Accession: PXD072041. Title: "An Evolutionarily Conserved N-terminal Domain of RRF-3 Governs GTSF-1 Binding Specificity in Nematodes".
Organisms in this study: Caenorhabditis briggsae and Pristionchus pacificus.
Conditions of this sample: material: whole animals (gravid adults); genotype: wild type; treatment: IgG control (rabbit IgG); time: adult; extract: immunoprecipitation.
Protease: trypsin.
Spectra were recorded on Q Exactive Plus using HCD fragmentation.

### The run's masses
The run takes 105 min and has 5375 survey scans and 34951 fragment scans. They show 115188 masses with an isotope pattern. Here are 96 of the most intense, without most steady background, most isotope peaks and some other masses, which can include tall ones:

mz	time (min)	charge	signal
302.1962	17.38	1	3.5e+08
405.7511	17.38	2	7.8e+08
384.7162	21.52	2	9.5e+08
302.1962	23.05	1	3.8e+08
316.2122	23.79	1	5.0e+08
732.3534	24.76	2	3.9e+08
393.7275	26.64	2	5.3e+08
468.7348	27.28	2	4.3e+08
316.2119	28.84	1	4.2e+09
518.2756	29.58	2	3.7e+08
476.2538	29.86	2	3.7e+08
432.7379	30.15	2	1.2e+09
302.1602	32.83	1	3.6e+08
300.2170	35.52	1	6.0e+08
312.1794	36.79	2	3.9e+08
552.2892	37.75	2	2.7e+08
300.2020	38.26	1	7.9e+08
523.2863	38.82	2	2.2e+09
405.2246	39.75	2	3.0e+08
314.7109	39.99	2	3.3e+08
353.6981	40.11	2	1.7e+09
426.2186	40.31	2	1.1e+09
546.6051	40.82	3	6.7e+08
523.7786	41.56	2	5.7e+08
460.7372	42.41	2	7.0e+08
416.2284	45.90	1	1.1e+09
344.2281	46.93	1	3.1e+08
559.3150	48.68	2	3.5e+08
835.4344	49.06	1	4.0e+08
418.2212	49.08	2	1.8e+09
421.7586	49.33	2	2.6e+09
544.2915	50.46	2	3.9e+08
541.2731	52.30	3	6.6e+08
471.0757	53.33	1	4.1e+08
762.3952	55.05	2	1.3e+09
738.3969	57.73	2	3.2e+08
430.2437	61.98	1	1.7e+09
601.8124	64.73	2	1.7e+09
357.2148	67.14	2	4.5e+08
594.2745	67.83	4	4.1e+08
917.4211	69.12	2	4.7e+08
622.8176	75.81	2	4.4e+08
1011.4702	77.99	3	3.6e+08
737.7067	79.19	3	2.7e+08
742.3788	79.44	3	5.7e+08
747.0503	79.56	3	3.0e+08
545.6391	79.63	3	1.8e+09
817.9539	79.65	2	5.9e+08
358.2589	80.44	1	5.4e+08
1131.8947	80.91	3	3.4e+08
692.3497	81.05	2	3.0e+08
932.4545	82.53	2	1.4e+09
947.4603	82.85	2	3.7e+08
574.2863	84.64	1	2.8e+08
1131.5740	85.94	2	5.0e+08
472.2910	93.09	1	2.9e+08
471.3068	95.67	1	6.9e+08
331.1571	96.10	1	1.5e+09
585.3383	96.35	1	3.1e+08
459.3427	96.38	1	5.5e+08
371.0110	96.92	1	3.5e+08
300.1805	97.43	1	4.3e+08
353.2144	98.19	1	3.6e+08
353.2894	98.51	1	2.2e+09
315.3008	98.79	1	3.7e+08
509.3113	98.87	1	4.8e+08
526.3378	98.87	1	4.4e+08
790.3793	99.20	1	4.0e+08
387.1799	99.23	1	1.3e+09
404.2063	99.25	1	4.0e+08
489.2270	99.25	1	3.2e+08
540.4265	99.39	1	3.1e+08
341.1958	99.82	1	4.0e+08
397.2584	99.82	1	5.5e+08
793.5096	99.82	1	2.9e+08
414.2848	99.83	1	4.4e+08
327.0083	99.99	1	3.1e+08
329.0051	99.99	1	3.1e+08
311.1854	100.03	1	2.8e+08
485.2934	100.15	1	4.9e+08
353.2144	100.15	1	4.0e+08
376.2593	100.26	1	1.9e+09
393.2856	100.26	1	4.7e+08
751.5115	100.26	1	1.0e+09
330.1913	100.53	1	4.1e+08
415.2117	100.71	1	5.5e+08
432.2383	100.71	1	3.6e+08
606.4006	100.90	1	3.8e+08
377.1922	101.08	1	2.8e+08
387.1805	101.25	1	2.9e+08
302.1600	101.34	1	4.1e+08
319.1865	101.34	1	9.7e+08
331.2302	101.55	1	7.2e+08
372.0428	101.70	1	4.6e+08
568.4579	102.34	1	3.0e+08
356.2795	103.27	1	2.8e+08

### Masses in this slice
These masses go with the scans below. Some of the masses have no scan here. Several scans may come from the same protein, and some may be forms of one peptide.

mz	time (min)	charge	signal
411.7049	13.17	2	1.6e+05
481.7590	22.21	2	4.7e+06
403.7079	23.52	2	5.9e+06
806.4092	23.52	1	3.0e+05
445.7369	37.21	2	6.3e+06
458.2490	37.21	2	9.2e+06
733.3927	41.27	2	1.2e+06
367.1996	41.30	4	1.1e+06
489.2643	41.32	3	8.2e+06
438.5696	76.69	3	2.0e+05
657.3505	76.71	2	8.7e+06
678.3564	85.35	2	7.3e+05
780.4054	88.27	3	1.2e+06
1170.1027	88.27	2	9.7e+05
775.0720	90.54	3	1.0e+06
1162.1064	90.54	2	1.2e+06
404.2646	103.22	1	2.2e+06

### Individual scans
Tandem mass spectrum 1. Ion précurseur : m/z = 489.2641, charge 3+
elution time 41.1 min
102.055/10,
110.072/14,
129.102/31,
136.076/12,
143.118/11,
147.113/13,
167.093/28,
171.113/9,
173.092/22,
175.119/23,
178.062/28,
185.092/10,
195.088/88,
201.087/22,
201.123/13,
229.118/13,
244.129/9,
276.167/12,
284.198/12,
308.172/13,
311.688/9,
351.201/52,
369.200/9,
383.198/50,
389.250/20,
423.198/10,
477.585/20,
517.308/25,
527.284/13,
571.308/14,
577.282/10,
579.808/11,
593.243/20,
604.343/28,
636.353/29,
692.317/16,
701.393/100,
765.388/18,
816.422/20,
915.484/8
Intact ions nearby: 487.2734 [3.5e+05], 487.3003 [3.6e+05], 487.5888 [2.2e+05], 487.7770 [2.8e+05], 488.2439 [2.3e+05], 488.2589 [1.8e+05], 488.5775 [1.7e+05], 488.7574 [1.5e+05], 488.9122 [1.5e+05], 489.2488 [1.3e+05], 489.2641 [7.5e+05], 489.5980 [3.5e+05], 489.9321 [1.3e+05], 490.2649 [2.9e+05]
Top hit: GHLDKVDPSQITR
How sure: near certain
Source protein: ATP synthase subunit alpha, mitochondrial (WBGene00281648, A0A2A6BWC8, Pristionchus pacificus)
Labelled peaks: 701.393 [y(6)] | 195.088 [b(2)] | 351.201 [y(6)(2+)] | 383.198 [b(7)(2+)] | 636.353 [y(11)(2+)] | 604.343 [y(5)] | 167.093 [a(2)] | 517.308 [y(4)] | 175.119 [y(1)] | 816.422 [y(7)] | 389.250 [y(3)] | 765.388 [b(7)] | 110.072 [immonium H] | 308.172 [b(3)] | 201.123 [internal-LD-CO] | 527.284 [internal-PSQIT] | 229.118 [internal-LD] | 276.167 [y(2)] | 579.808 [y(10)(2+)] | 423.198 [b(4)] | 185.092 [internal-PS] | 244.129 [internal-DK] | 915.484 [y(8)]

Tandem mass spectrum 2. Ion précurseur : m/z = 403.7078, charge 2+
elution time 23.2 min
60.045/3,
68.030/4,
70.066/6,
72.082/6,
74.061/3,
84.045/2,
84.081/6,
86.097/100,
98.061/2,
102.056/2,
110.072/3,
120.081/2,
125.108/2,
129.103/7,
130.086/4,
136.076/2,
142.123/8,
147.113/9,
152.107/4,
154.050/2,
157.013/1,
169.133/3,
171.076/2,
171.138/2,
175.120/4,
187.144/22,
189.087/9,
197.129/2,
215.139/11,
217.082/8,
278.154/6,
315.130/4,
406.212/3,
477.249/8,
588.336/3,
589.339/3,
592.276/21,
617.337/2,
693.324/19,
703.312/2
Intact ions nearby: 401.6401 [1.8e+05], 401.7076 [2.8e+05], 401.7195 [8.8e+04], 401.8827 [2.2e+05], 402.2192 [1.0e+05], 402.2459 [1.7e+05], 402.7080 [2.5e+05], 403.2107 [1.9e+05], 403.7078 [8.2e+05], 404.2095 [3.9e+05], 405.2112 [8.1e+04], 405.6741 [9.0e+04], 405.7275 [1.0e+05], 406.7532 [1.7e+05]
Top hit: LTDAGAMK
How sure: near certain
Source protein: ATP synthase subunit alpha, mitochondrial (WBGene00281648, A0A2A6BWC8, Pristionchus pacificus)
Labelled peaks: 86.097 [immonium L/I] | 187.144 [a(2)] | 592.276 [y(6)] | 693.324 [y(7)] | 215.139 [b(2)] | 147.113 [y(1)] | 189.087 [internal-TD-CO] | 477.249 [y(5)] | 217.082 [internal-TD] | 129.103 [y(1)-H2O] | 278.154 [y(2)] | 84.081 [immonium K-NH3] | 315.130 [internal-DAGA] | 130.086 [y(1)-NH3] | 406.212 [y(4)] | 74.061 [immonium T] | 197.129 [b(2)-H2O]

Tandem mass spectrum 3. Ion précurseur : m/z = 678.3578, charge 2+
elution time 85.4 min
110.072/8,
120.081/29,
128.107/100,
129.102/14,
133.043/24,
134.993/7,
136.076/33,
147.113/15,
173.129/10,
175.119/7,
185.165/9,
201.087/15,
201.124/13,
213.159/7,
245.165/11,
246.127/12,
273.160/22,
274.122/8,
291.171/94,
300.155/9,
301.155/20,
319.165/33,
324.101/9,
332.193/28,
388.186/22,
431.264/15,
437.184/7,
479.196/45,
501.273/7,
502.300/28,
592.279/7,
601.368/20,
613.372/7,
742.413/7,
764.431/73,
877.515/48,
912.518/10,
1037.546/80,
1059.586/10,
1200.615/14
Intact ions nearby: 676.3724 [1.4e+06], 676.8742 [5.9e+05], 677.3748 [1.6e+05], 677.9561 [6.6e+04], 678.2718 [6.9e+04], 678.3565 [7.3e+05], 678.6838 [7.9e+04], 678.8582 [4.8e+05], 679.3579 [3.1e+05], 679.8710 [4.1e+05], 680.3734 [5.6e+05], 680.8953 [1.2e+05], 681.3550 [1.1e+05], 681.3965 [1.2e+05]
Top hit: [Acetyl]-LYC[Carbamidomethyl]IYVAVGQK
How sure: very likely
Source protein: ATP synthase subunit alpha, mitochondrial (WBGene00281648, A0A2A6BWC8, Pristionchus pacificus)
Labelled peaks: 128.107 [a(1)] | 291.171 [a(2)] | 1037.546 [y(9)] | 764.431 [y(7)] | 877.515 [y(8)] | 479.196 [b(3)] | 319.165 [b(2)] | 136.076 [immonium Y] | 332.193 [y(3)] | 502.300 [y(5)] | 133.043 [immonium C(cam)] | 301.155 [b(2)-H2O] | 601.368 [y(6)] | 147.113 [y(1)] | 431.264 [y(4)] | 129.102 [y(1)-H2O] | 1200.615 [y(10)] | 246.127 [internal-C[Carbamidomethyl]I-CO] | 324.101 [internal-YC[Carbamidomethyl]] | 274.122 [internal-C[Carbamidomethyl]I] | 592.279 [b(4)] | 437.184 [internal-YC[Carbamidomethyl]I]

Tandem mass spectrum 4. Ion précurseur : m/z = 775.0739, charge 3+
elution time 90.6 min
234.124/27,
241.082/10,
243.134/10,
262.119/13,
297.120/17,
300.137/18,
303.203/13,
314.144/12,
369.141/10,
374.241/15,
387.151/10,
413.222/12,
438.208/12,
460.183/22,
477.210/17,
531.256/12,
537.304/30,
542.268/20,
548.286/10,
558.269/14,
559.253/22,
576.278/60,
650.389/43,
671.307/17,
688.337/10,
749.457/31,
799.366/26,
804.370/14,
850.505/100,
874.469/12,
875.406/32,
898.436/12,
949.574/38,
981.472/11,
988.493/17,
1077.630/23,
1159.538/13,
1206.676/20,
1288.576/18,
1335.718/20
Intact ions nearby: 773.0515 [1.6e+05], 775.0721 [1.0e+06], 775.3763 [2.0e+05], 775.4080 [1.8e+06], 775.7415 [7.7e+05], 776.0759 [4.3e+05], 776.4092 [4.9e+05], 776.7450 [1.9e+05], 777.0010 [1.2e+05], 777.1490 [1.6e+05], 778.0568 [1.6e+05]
Top hit: QGQYVPMAIEEQVTVIYAGVK
How sure: near certain
Source protein: ATP synthase subunit alpha, mitochondrial (WBGene00281648, A0A2A6BWC8, Pristionchus pacificus)
Labelled peaks: 850.505 [y(8)] | 576.278 [b(5)] | 650.389 [y(6)] | 949.574 [y(9)] | 875.406 [b(8)] | 749.457 [y(7)] | 537.304 [y(5)] | 1077.630 [y(10)] | 559.253 [b(5)-NH3] | 460.183 [b(4)-NH3] | 1206.676 [y(11)] | 1335.718 [y(12)] | 542.268 [internal-PMAIE] | 300.137 [internal-PMA] | 671.307 [internal-PMAIEE] | 297.120 [b(3)-NH3] | 477.210 [b(4)] | 988.493 [b(9)] | 374.241 [y(4)] | 804.370 [b(7)] | 558.269 [b(5)-H2O] | 303.203 [y(3)] | 413.222 [internal-PMAI] | 874.469 [y(16)(2+)] | 314.144 [b(3)] | 548.286 [a(5)] | 369.141 [internal-EEQ-H2O] | 387.151 [internal-EEQ] | 243.134 [internal-IE]

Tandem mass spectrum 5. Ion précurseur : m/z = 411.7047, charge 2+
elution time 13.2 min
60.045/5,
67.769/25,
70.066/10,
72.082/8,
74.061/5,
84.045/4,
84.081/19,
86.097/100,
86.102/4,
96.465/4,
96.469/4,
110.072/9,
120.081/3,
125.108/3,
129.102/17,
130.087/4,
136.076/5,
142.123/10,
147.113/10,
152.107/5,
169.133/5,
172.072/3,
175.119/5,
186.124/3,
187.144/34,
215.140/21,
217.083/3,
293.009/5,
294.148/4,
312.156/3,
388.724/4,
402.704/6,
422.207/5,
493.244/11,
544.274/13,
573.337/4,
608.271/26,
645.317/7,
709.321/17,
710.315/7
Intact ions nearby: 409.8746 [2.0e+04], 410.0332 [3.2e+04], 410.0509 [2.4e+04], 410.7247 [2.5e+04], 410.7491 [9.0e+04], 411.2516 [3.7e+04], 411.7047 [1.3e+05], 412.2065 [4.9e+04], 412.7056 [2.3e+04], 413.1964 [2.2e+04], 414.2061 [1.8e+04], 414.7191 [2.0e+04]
Against scan 2, this peptide measures about 15.99 Da heavier. Shared peaks include scan 2's b(2) and y(1). Shifted by that mass: scan 2's y(2) to 294.148, y(4) to 422.207, y(5) to 493.244, y(6) to 608.271, y(7) to 709.321.
Top hit: LTDAGAM[Oxidation]K
How sure: near certain
Source protein: ATP synthase subunit alpha, mitochondrial (WBGene00281648, A0A2A6BWC8, Pristionchus pacificus)
Labelled peaks: 86.097 [immonium L/I] | 187.144 [a(2)] | 608.271 [y(6)] | 215.140 [b(2)] | 84.081 [immonium K-NH3] | 709.321 [y(7)] | 129.102 [y(1)-H2O] | 544.274 [y(6)-CH4SO] | 493.244 [y(5)] | 147.113 [y(1)] | 645.317 [y(7)-CH4SO] | 402.704 [precursor-H2O(2+)] | 74.061 [immonium T] | 422.207 [y(4)] | 294.148 [y(2)] | 130.087 [y(1)-NH3] | 217.083 [internal-TD] | 312.156 [b(3)-H2O]

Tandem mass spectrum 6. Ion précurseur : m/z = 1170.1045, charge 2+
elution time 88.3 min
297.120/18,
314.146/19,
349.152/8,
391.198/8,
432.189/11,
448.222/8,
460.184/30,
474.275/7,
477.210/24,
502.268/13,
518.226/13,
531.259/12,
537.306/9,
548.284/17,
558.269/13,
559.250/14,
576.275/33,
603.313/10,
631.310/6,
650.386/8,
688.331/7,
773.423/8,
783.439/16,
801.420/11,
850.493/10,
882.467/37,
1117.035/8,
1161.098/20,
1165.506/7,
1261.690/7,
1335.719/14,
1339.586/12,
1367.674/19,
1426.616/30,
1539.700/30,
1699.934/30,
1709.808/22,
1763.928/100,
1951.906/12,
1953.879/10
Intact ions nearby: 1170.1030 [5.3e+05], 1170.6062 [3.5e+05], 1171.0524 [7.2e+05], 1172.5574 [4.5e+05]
Against scan 4, this peptide measures about 15.99 Da heavier. Shared peaks include scan 4's b(3), b(4), b(5), y(5), y(6) and y(12). Moved by the same mass, divided by the ion's charge: scan 4's y(16)(2+) to 882.467.
Top hit: QGQYVPM[Oxidation]AIEEQVTVIYAGVK
How sure: very likely
Source protein: ATP synthase subunit alpha, mitochondrial (WBGene00281648, A0A2A6BWC8, Pristionchus pacificus)
Labelled peaks: 1763.928 [y(16)] | 882.467 [y(16)(2+)] | 576.275 [b(5)] | 460.184 [b(4)-NH3] | 1699.934 [y(16)-CH4SO] | 477.210 [b(4)] | 1161.098 [precursor-H2O(2+)] | 314.146 [b(3)] | 297.120 [b(3)-NH3] | 548.284 [a(5)] | 1335.719 [y(12)] | 559.250 [b(5)-NH3] | 558.269 [b(5)-H2O] | 537.306 [y(5)] | 448.222 [internal-GQYV] | 391.198 [internal-QYV] | 650.386 [y(6)] | 349.152 [internal-GQY]

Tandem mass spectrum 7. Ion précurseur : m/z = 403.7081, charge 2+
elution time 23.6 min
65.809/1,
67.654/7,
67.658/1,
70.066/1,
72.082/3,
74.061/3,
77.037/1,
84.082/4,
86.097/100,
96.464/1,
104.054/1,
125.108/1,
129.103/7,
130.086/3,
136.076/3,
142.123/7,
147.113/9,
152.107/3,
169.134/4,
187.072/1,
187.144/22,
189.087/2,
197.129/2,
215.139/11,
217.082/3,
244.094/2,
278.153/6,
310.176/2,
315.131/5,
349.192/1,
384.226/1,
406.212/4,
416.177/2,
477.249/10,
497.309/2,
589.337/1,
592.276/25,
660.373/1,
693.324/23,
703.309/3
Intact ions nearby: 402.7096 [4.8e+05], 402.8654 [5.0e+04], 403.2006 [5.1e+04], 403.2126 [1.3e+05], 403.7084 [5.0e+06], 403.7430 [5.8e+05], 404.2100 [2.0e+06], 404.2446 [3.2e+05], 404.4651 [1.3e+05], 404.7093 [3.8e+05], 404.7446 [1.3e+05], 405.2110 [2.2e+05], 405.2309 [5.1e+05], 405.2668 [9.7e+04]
Same precursor as scan 2 and at about the same time. Recurring here: scan 2's b(2), y(1), y(2), y(4), y(5), y(6) and y(7).
Top hit: LTDAGAMK
How sure: near certain
Source protein: ATP synthase subunit alpha, mitochondrial (WBGene00281648, A0A2A6BWC8, Pristionchus pacificus)
Labelled peaks: 86.097 [immonium L/I] | 592.276 [y(6)] | 693.324 [y(7)] | 187.144 [a(2)] | 215.139 [b(2)] | 477.249 [y(5)] | 147.113 [y(1)] | 129.103 [y(1)-H2O] | 278.153 [y(2)] | 315.131 [internal-DAGA] | 406.212 [y(4)] | 84.082 [immonium K-NH3] | 130.086 [y(1)-NH3] | 217.082 [internal-TD] | 74.061 [immonium T] | 189.087 [internal-TD-CO] | 197.129 [b(2)-H2O] | 244.094 [internal-DAG] | 349.192 [y(3)] | 104.054 [immonium M] | 187.072 [internal-DA]

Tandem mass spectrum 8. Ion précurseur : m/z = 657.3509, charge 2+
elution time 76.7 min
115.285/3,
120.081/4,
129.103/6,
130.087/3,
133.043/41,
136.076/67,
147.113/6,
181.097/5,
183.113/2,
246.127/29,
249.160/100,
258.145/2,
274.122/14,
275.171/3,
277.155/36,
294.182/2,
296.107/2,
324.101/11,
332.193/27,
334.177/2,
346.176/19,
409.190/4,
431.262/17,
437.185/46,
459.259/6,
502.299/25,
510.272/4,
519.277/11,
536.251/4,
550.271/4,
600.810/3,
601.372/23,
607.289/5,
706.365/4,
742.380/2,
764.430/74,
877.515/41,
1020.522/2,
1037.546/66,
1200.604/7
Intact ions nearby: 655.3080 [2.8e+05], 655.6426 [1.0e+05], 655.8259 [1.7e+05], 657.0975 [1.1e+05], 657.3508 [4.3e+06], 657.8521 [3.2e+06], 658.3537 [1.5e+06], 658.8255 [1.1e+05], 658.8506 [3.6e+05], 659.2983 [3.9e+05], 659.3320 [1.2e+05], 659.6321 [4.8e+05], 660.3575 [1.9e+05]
Against scan 3, this peptide measures about 42.01 Da lighter. Recurring here: scan 3's y(3), y(4), y(5), y(6), y(7), y(8), y(9) and y(10). Moved by the same mass: scan 3's b(2) to 277.155, b(3) to 437.185, b(4) to 550.271.
Top hit: LYC[Carbamidomethyl]IYVAVGQK
How sure: near certain
Source protein: ATP synthase subunit alpha, mitochondrial (WBGene00281648, A0A2A6BWC8, Pristionchus pacificus)
Labelled peaks: 249.160 [a(2)] | 764.430 [y(7)] | 136.076 [immonium Y] | 1037.546 [y(9)] | 437.185 [b(3)] | 133.043 [immonium C(cam)] | 877.515 [y(8)] | 277.155 [b(2)] | 246.127 [internal-C[Carbamidomethyl]I-CO] | 332.193 [y(3)] | 502.299 [y(5)] | 601.372 [y(6)] | 431.262 [y(4)] | 274.122 [internal-C[Carbamidomethyl]I] | 519.277 [y(9)(2+)] | 324.101 [internal-YC[Carbamidomethyl]] | 1200.604 [y(10)] | 147.113 [y(1)] | 129.103 [y(1)-H2O] | 409.190 [a(3)] | 536.251 [internal-C[Carbamidomethyl]IYV] | 550.271 [b(4)] | 275.171 [y(2)] | 600.810 [y(10)(2+)] | 130.087 [y(1)-NH3] | 258.145 [y(2)-NH3] | 334.177 [internal-YVA] | 296.107 [internal-YC[Carbamidomethyl]-CO] | 1020.522 [y(9)-NH3]

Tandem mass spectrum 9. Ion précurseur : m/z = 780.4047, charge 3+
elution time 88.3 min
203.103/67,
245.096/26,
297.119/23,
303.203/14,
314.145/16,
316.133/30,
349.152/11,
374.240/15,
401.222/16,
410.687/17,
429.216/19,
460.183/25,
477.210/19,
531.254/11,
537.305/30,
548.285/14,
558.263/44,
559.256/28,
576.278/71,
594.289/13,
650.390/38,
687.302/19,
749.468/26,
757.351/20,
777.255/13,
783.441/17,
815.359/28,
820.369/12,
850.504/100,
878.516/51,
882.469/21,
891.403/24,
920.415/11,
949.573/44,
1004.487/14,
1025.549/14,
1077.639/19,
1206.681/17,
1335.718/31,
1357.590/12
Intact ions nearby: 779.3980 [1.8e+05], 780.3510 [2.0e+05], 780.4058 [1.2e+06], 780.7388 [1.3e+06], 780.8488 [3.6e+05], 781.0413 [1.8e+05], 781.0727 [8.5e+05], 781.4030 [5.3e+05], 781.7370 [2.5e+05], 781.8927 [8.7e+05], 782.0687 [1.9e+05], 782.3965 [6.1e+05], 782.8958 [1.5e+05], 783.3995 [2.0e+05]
Same neutral mass as scan 6, in a different charge state and at about the same time. Shared peaks include scan 6's b(3), b(4), b(5), y(5), y(6), y(12) and y(16)(2+).
Top hit: QGQYVPM[Oxidation]AIEEQVTVIYAGVK
How sure: near certain
Source protein: ATP synthase subunit alpha, mitochondrial (WBGene00281648, A0A2A6BWC8, Pristionchus pacificus)
Labelled peaks: 850.504 [y(8)] | 576.278 [b(5)] | 558.263 [b(5)-H2O] | 949.573 [y(9)] | 650.390 [y(6)] | 1335.718 [y(12)] | 537.305 [y(5)] | 316.133 [internal-PM[Oxidation]A] | 559.256 [b(5)-NH3] | 245.096 [internal-PM[Oxidation]] | 460.183 [b(4)-NH3] | 891.403 [b(8)] | 297.119 [b(3)-NH3] | 882.469 [y(16)(2+)] | 477.210 [b(4)] | 687.302 [internal-PM[Oxidation]AIEE] | 1077.639 [y(10)] | 429.216 [internal-PM[Oxidation]AI] | 1206.681 [y(11)] | 314.145 [b(3)] | 374.240 [y(4)] | 1004.487 [b(9)] | 548.285 [a(5)] | 303.203 [y(3)] | 820.369 [b(7)] | 349.152 [internal-GQY]

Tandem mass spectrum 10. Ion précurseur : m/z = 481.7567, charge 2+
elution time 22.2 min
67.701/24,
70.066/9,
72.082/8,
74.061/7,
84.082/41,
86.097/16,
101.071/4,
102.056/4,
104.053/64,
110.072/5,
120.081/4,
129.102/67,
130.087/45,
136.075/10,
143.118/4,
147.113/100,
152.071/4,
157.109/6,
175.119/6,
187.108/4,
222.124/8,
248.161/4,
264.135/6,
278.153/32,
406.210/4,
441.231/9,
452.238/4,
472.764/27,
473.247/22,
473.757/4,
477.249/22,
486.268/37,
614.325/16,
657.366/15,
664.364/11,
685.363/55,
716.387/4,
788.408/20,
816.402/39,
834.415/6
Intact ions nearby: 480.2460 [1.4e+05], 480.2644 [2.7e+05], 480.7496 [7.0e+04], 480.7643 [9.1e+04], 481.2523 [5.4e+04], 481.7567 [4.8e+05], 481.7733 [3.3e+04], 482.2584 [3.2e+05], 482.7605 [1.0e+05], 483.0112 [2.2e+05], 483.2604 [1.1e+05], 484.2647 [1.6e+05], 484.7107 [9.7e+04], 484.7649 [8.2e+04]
Compared with scan 7, this peptide measures about 156.10 Da heavier. Recurring here: that scan's y(1), y(2), y(4) and y(5).
Top hit: RLTDAGAMK
How sure: likely
Source protein: ATP synthase subunit alpha, mitochondrial (WBGene00281648, A0A2A6BWC8, Pristionchus pacificus), if the peptide is right
Labelled peaks: 147.113 [y(1)] | 129.102 [y(1)-H2O] | 104.053 [immonium M] | 685.363 [b(7)] | 130.087 [y(1)-NH3] | 84.082 [immonium K-NH3] | 816.402 [b(8)] | 486.268 [b(4)] | 278.153 [y(2)] | 477.249 [y(5)] | 473.247 [precursor-NH3(2+)] | 788.408 [a(8)] | 614.325 [b(6)] | 86.097 [immonium L/I] | 657.366 [a(7)] | 74.061 [immonium T] | 406.210 [y(4)]

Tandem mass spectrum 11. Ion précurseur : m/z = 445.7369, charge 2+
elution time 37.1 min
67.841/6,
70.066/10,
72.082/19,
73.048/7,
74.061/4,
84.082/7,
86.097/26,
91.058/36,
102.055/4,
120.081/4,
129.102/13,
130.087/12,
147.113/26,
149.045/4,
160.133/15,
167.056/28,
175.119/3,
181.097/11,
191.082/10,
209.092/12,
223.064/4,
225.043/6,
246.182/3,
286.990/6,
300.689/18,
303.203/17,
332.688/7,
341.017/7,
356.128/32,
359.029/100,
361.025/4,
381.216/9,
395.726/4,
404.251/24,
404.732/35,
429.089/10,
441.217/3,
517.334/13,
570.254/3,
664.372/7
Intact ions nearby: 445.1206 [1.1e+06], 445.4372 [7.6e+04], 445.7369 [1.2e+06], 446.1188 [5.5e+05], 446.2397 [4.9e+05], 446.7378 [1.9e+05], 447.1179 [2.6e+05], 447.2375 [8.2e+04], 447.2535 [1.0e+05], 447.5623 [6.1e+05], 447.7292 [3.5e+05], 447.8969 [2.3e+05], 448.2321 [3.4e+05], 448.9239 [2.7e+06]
Top hit: EPM[Oxidation]LTGVK
How sure: near certain
Source protein: ATP synthase subunit alpha, mitochondrial (WBGene00281648, A0A2A6BWC8, Pristionchus pacificus)
Labelled peaks: 356.128 [b(3)-H2O] | 86.097 [immonium L/I] | 147.113 [y(1)] | 404.251 [y(4)] | 72.082 [immonium V] | 300.689 [y(6)-CH4SO(2+)] | 303.203 [y(3)] | 129.102 [y(1)-H2O] | 517.334 [y(5)] | 130.087 [y(1)-NH3] | 209.092 [b(2)-H2O] | 70.066 [immonium P] | 381.216 [y(7)(2+)] | 84.082 [immonium K-NH3] | 332.688 [y(6)(2+)] | 664.372 [y(6)] | 74.061 [immonium T] | 102.055 [a(1)] | 570.254 [b(5)-H2O] | 246.182 [y(2)]

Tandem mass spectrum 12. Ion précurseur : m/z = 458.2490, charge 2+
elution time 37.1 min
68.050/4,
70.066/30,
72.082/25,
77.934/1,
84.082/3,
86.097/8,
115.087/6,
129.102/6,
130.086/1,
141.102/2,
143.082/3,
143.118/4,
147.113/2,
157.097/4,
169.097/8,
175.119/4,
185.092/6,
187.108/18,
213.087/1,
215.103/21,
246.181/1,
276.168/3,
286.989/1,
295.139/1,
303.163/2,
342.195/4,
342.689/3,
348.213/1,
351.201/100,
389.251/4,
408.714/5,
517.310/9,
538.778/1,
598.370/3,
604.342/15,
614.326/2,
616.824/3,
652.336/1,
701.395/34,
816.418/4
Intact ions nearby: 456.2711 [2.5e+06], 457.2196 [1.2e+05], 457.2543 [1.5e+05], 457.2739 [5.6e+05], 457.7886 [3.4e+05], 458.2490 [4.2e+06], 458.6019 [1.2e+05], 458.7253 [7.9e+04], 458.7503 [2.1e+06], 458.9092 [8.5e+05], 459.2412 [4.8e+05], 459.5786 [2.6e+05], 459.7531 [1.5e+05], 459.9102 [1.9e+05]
Against scan 1, the neutral mass is about 550.29 Da lighter. Shared peaks include that scan's y(1), y(2), y(3), y(4), y(5), y(6), y(6)(2+) and y(7). Shifted by that mass: that scan's b(7) to 215.103 (b(2) here).
Top hit: VDPSQITR
How sure: near certain
Source protein: ATP synthase subunit alpha, mitochondrial (WBGene00281648, A0A2A6BWC8, Pristionchus pacificus)
Labelled peaks: 351.201 [y(6)(2+)] | 701.395 [y(6)] | 70.066 [immonium P] | 72.082 [immonium V] | 215.103 [b(2)] | 187.108 [a(2)] | 604.342 [y(5)] | 517.310 [y(4)] | 86.097 [immonium L/I] | 185.092 [internal-PS] | 408.714 [y(7)(2+)] | 389.251 [y(3)] | 157.097 [internal-PS-CO] | 342.195 [y(6)-H2O(2+)] | 816.418 [y(7)] | 175.119 [y(1)] | 276.168 [y(2)] | 342.689 [y(6)-NH3(2+)] | 213.087 [internal-DP]

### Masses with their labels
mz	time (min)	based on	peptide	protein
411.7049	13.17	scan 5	LTDAGAM[Oxidation]K	ATP synthase subunit alpha, mitochondrial (A0A2A6BWC8)
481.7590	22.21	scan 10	RLTDAGAMK (uncertain)	ATP synthase subunit alpha, mitochondrial (A0A2A6BWC8), if the peptide is right
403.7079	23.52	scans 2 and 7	LTDAGAMK	ATP synthase subunit alpha, mitochondrial (A0A2A6BWC8)
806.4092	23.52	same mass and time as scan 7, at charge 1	LTDAGAMK	ATP synthase subunit alpha, mitochondrial (A0A2A6BWC8)
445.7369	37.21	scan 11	EPM[Oxidation]LTGVK	ATP synthase subunit alpha, mitochondrial (A0A2A6BWC8)
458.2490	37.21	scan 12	VDPSQITR	ATP synthase subunit alpha, mitochondrial (A0A2A6BWC8)
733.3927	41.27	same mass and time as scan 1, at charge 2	GHLDKVDPSQITR	ATP synthase subunit alpha, mitochondrial (A0A2A6BWC8)
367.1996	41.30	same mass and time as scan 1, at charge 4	GHLDKVDPSQITR	ATP synthase subunit alpha, mitochondrial (A0A2A6BWC8)
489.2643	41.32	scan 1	GHLDKVDPSQITR	ATP synthase subunit alpha, mitochondrial (A0A2A6BWC8)
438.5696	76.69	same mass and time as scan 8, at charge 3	LYC[Carbamidomethyl]IYVAVGQK	ATP synthase subunit alpha, mitochondrial (A0A2A6BWC8)
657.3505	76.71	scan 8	LYC[Carbamidomethyl]IYVAVGQK	ATP synthase subunit alpha, mitochondrial (A0A2A6BWC8)
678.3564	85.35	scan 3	[Acetyl]-LYC[Carbamidomethyl]IYVAVGQK	ATP synthase subunit alpha, mitochondrial (A0A2A6BWC8)
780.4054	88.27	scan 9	QGQYVPM[Oxidation]AIEEQVTVIYAGVK	ATP synthase subunit alpha, mitochondrial (A0A2A6BWC8)
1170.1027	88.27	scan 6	QGQYVPM[Oxidation]AIEEQVTVIYAGVK	ATP synthase subunit alpha, mitochondrial (A0A2A6BWC8)
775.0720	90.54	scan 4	QGQYVPMAIEEQVTVIYAGVK	ATP synthase subunit alpha, mitochondrial (A0A2A6BWC8)
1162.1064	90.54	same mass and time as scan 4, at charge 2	QGQYVPMAIEEQVTVIYAGVK	ATP synthase subunit alpha, mitochondrial (A0A2A6BWC8)
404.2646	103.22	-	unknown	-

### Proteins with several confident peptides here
- Scans 1, 2, 3, 4, 5, 6, 7, 8, 9, 11 and 12: 6 peptides of ATP synthase subunit alpha, mitochondrial (WBGene00281648, A0A2A6BWC8, Pristionchus pacificus). These scans cover residues 888-895, 943-953, 964-971 and 1174-1207 of its 1254 residues. Scan 10 may belong here too.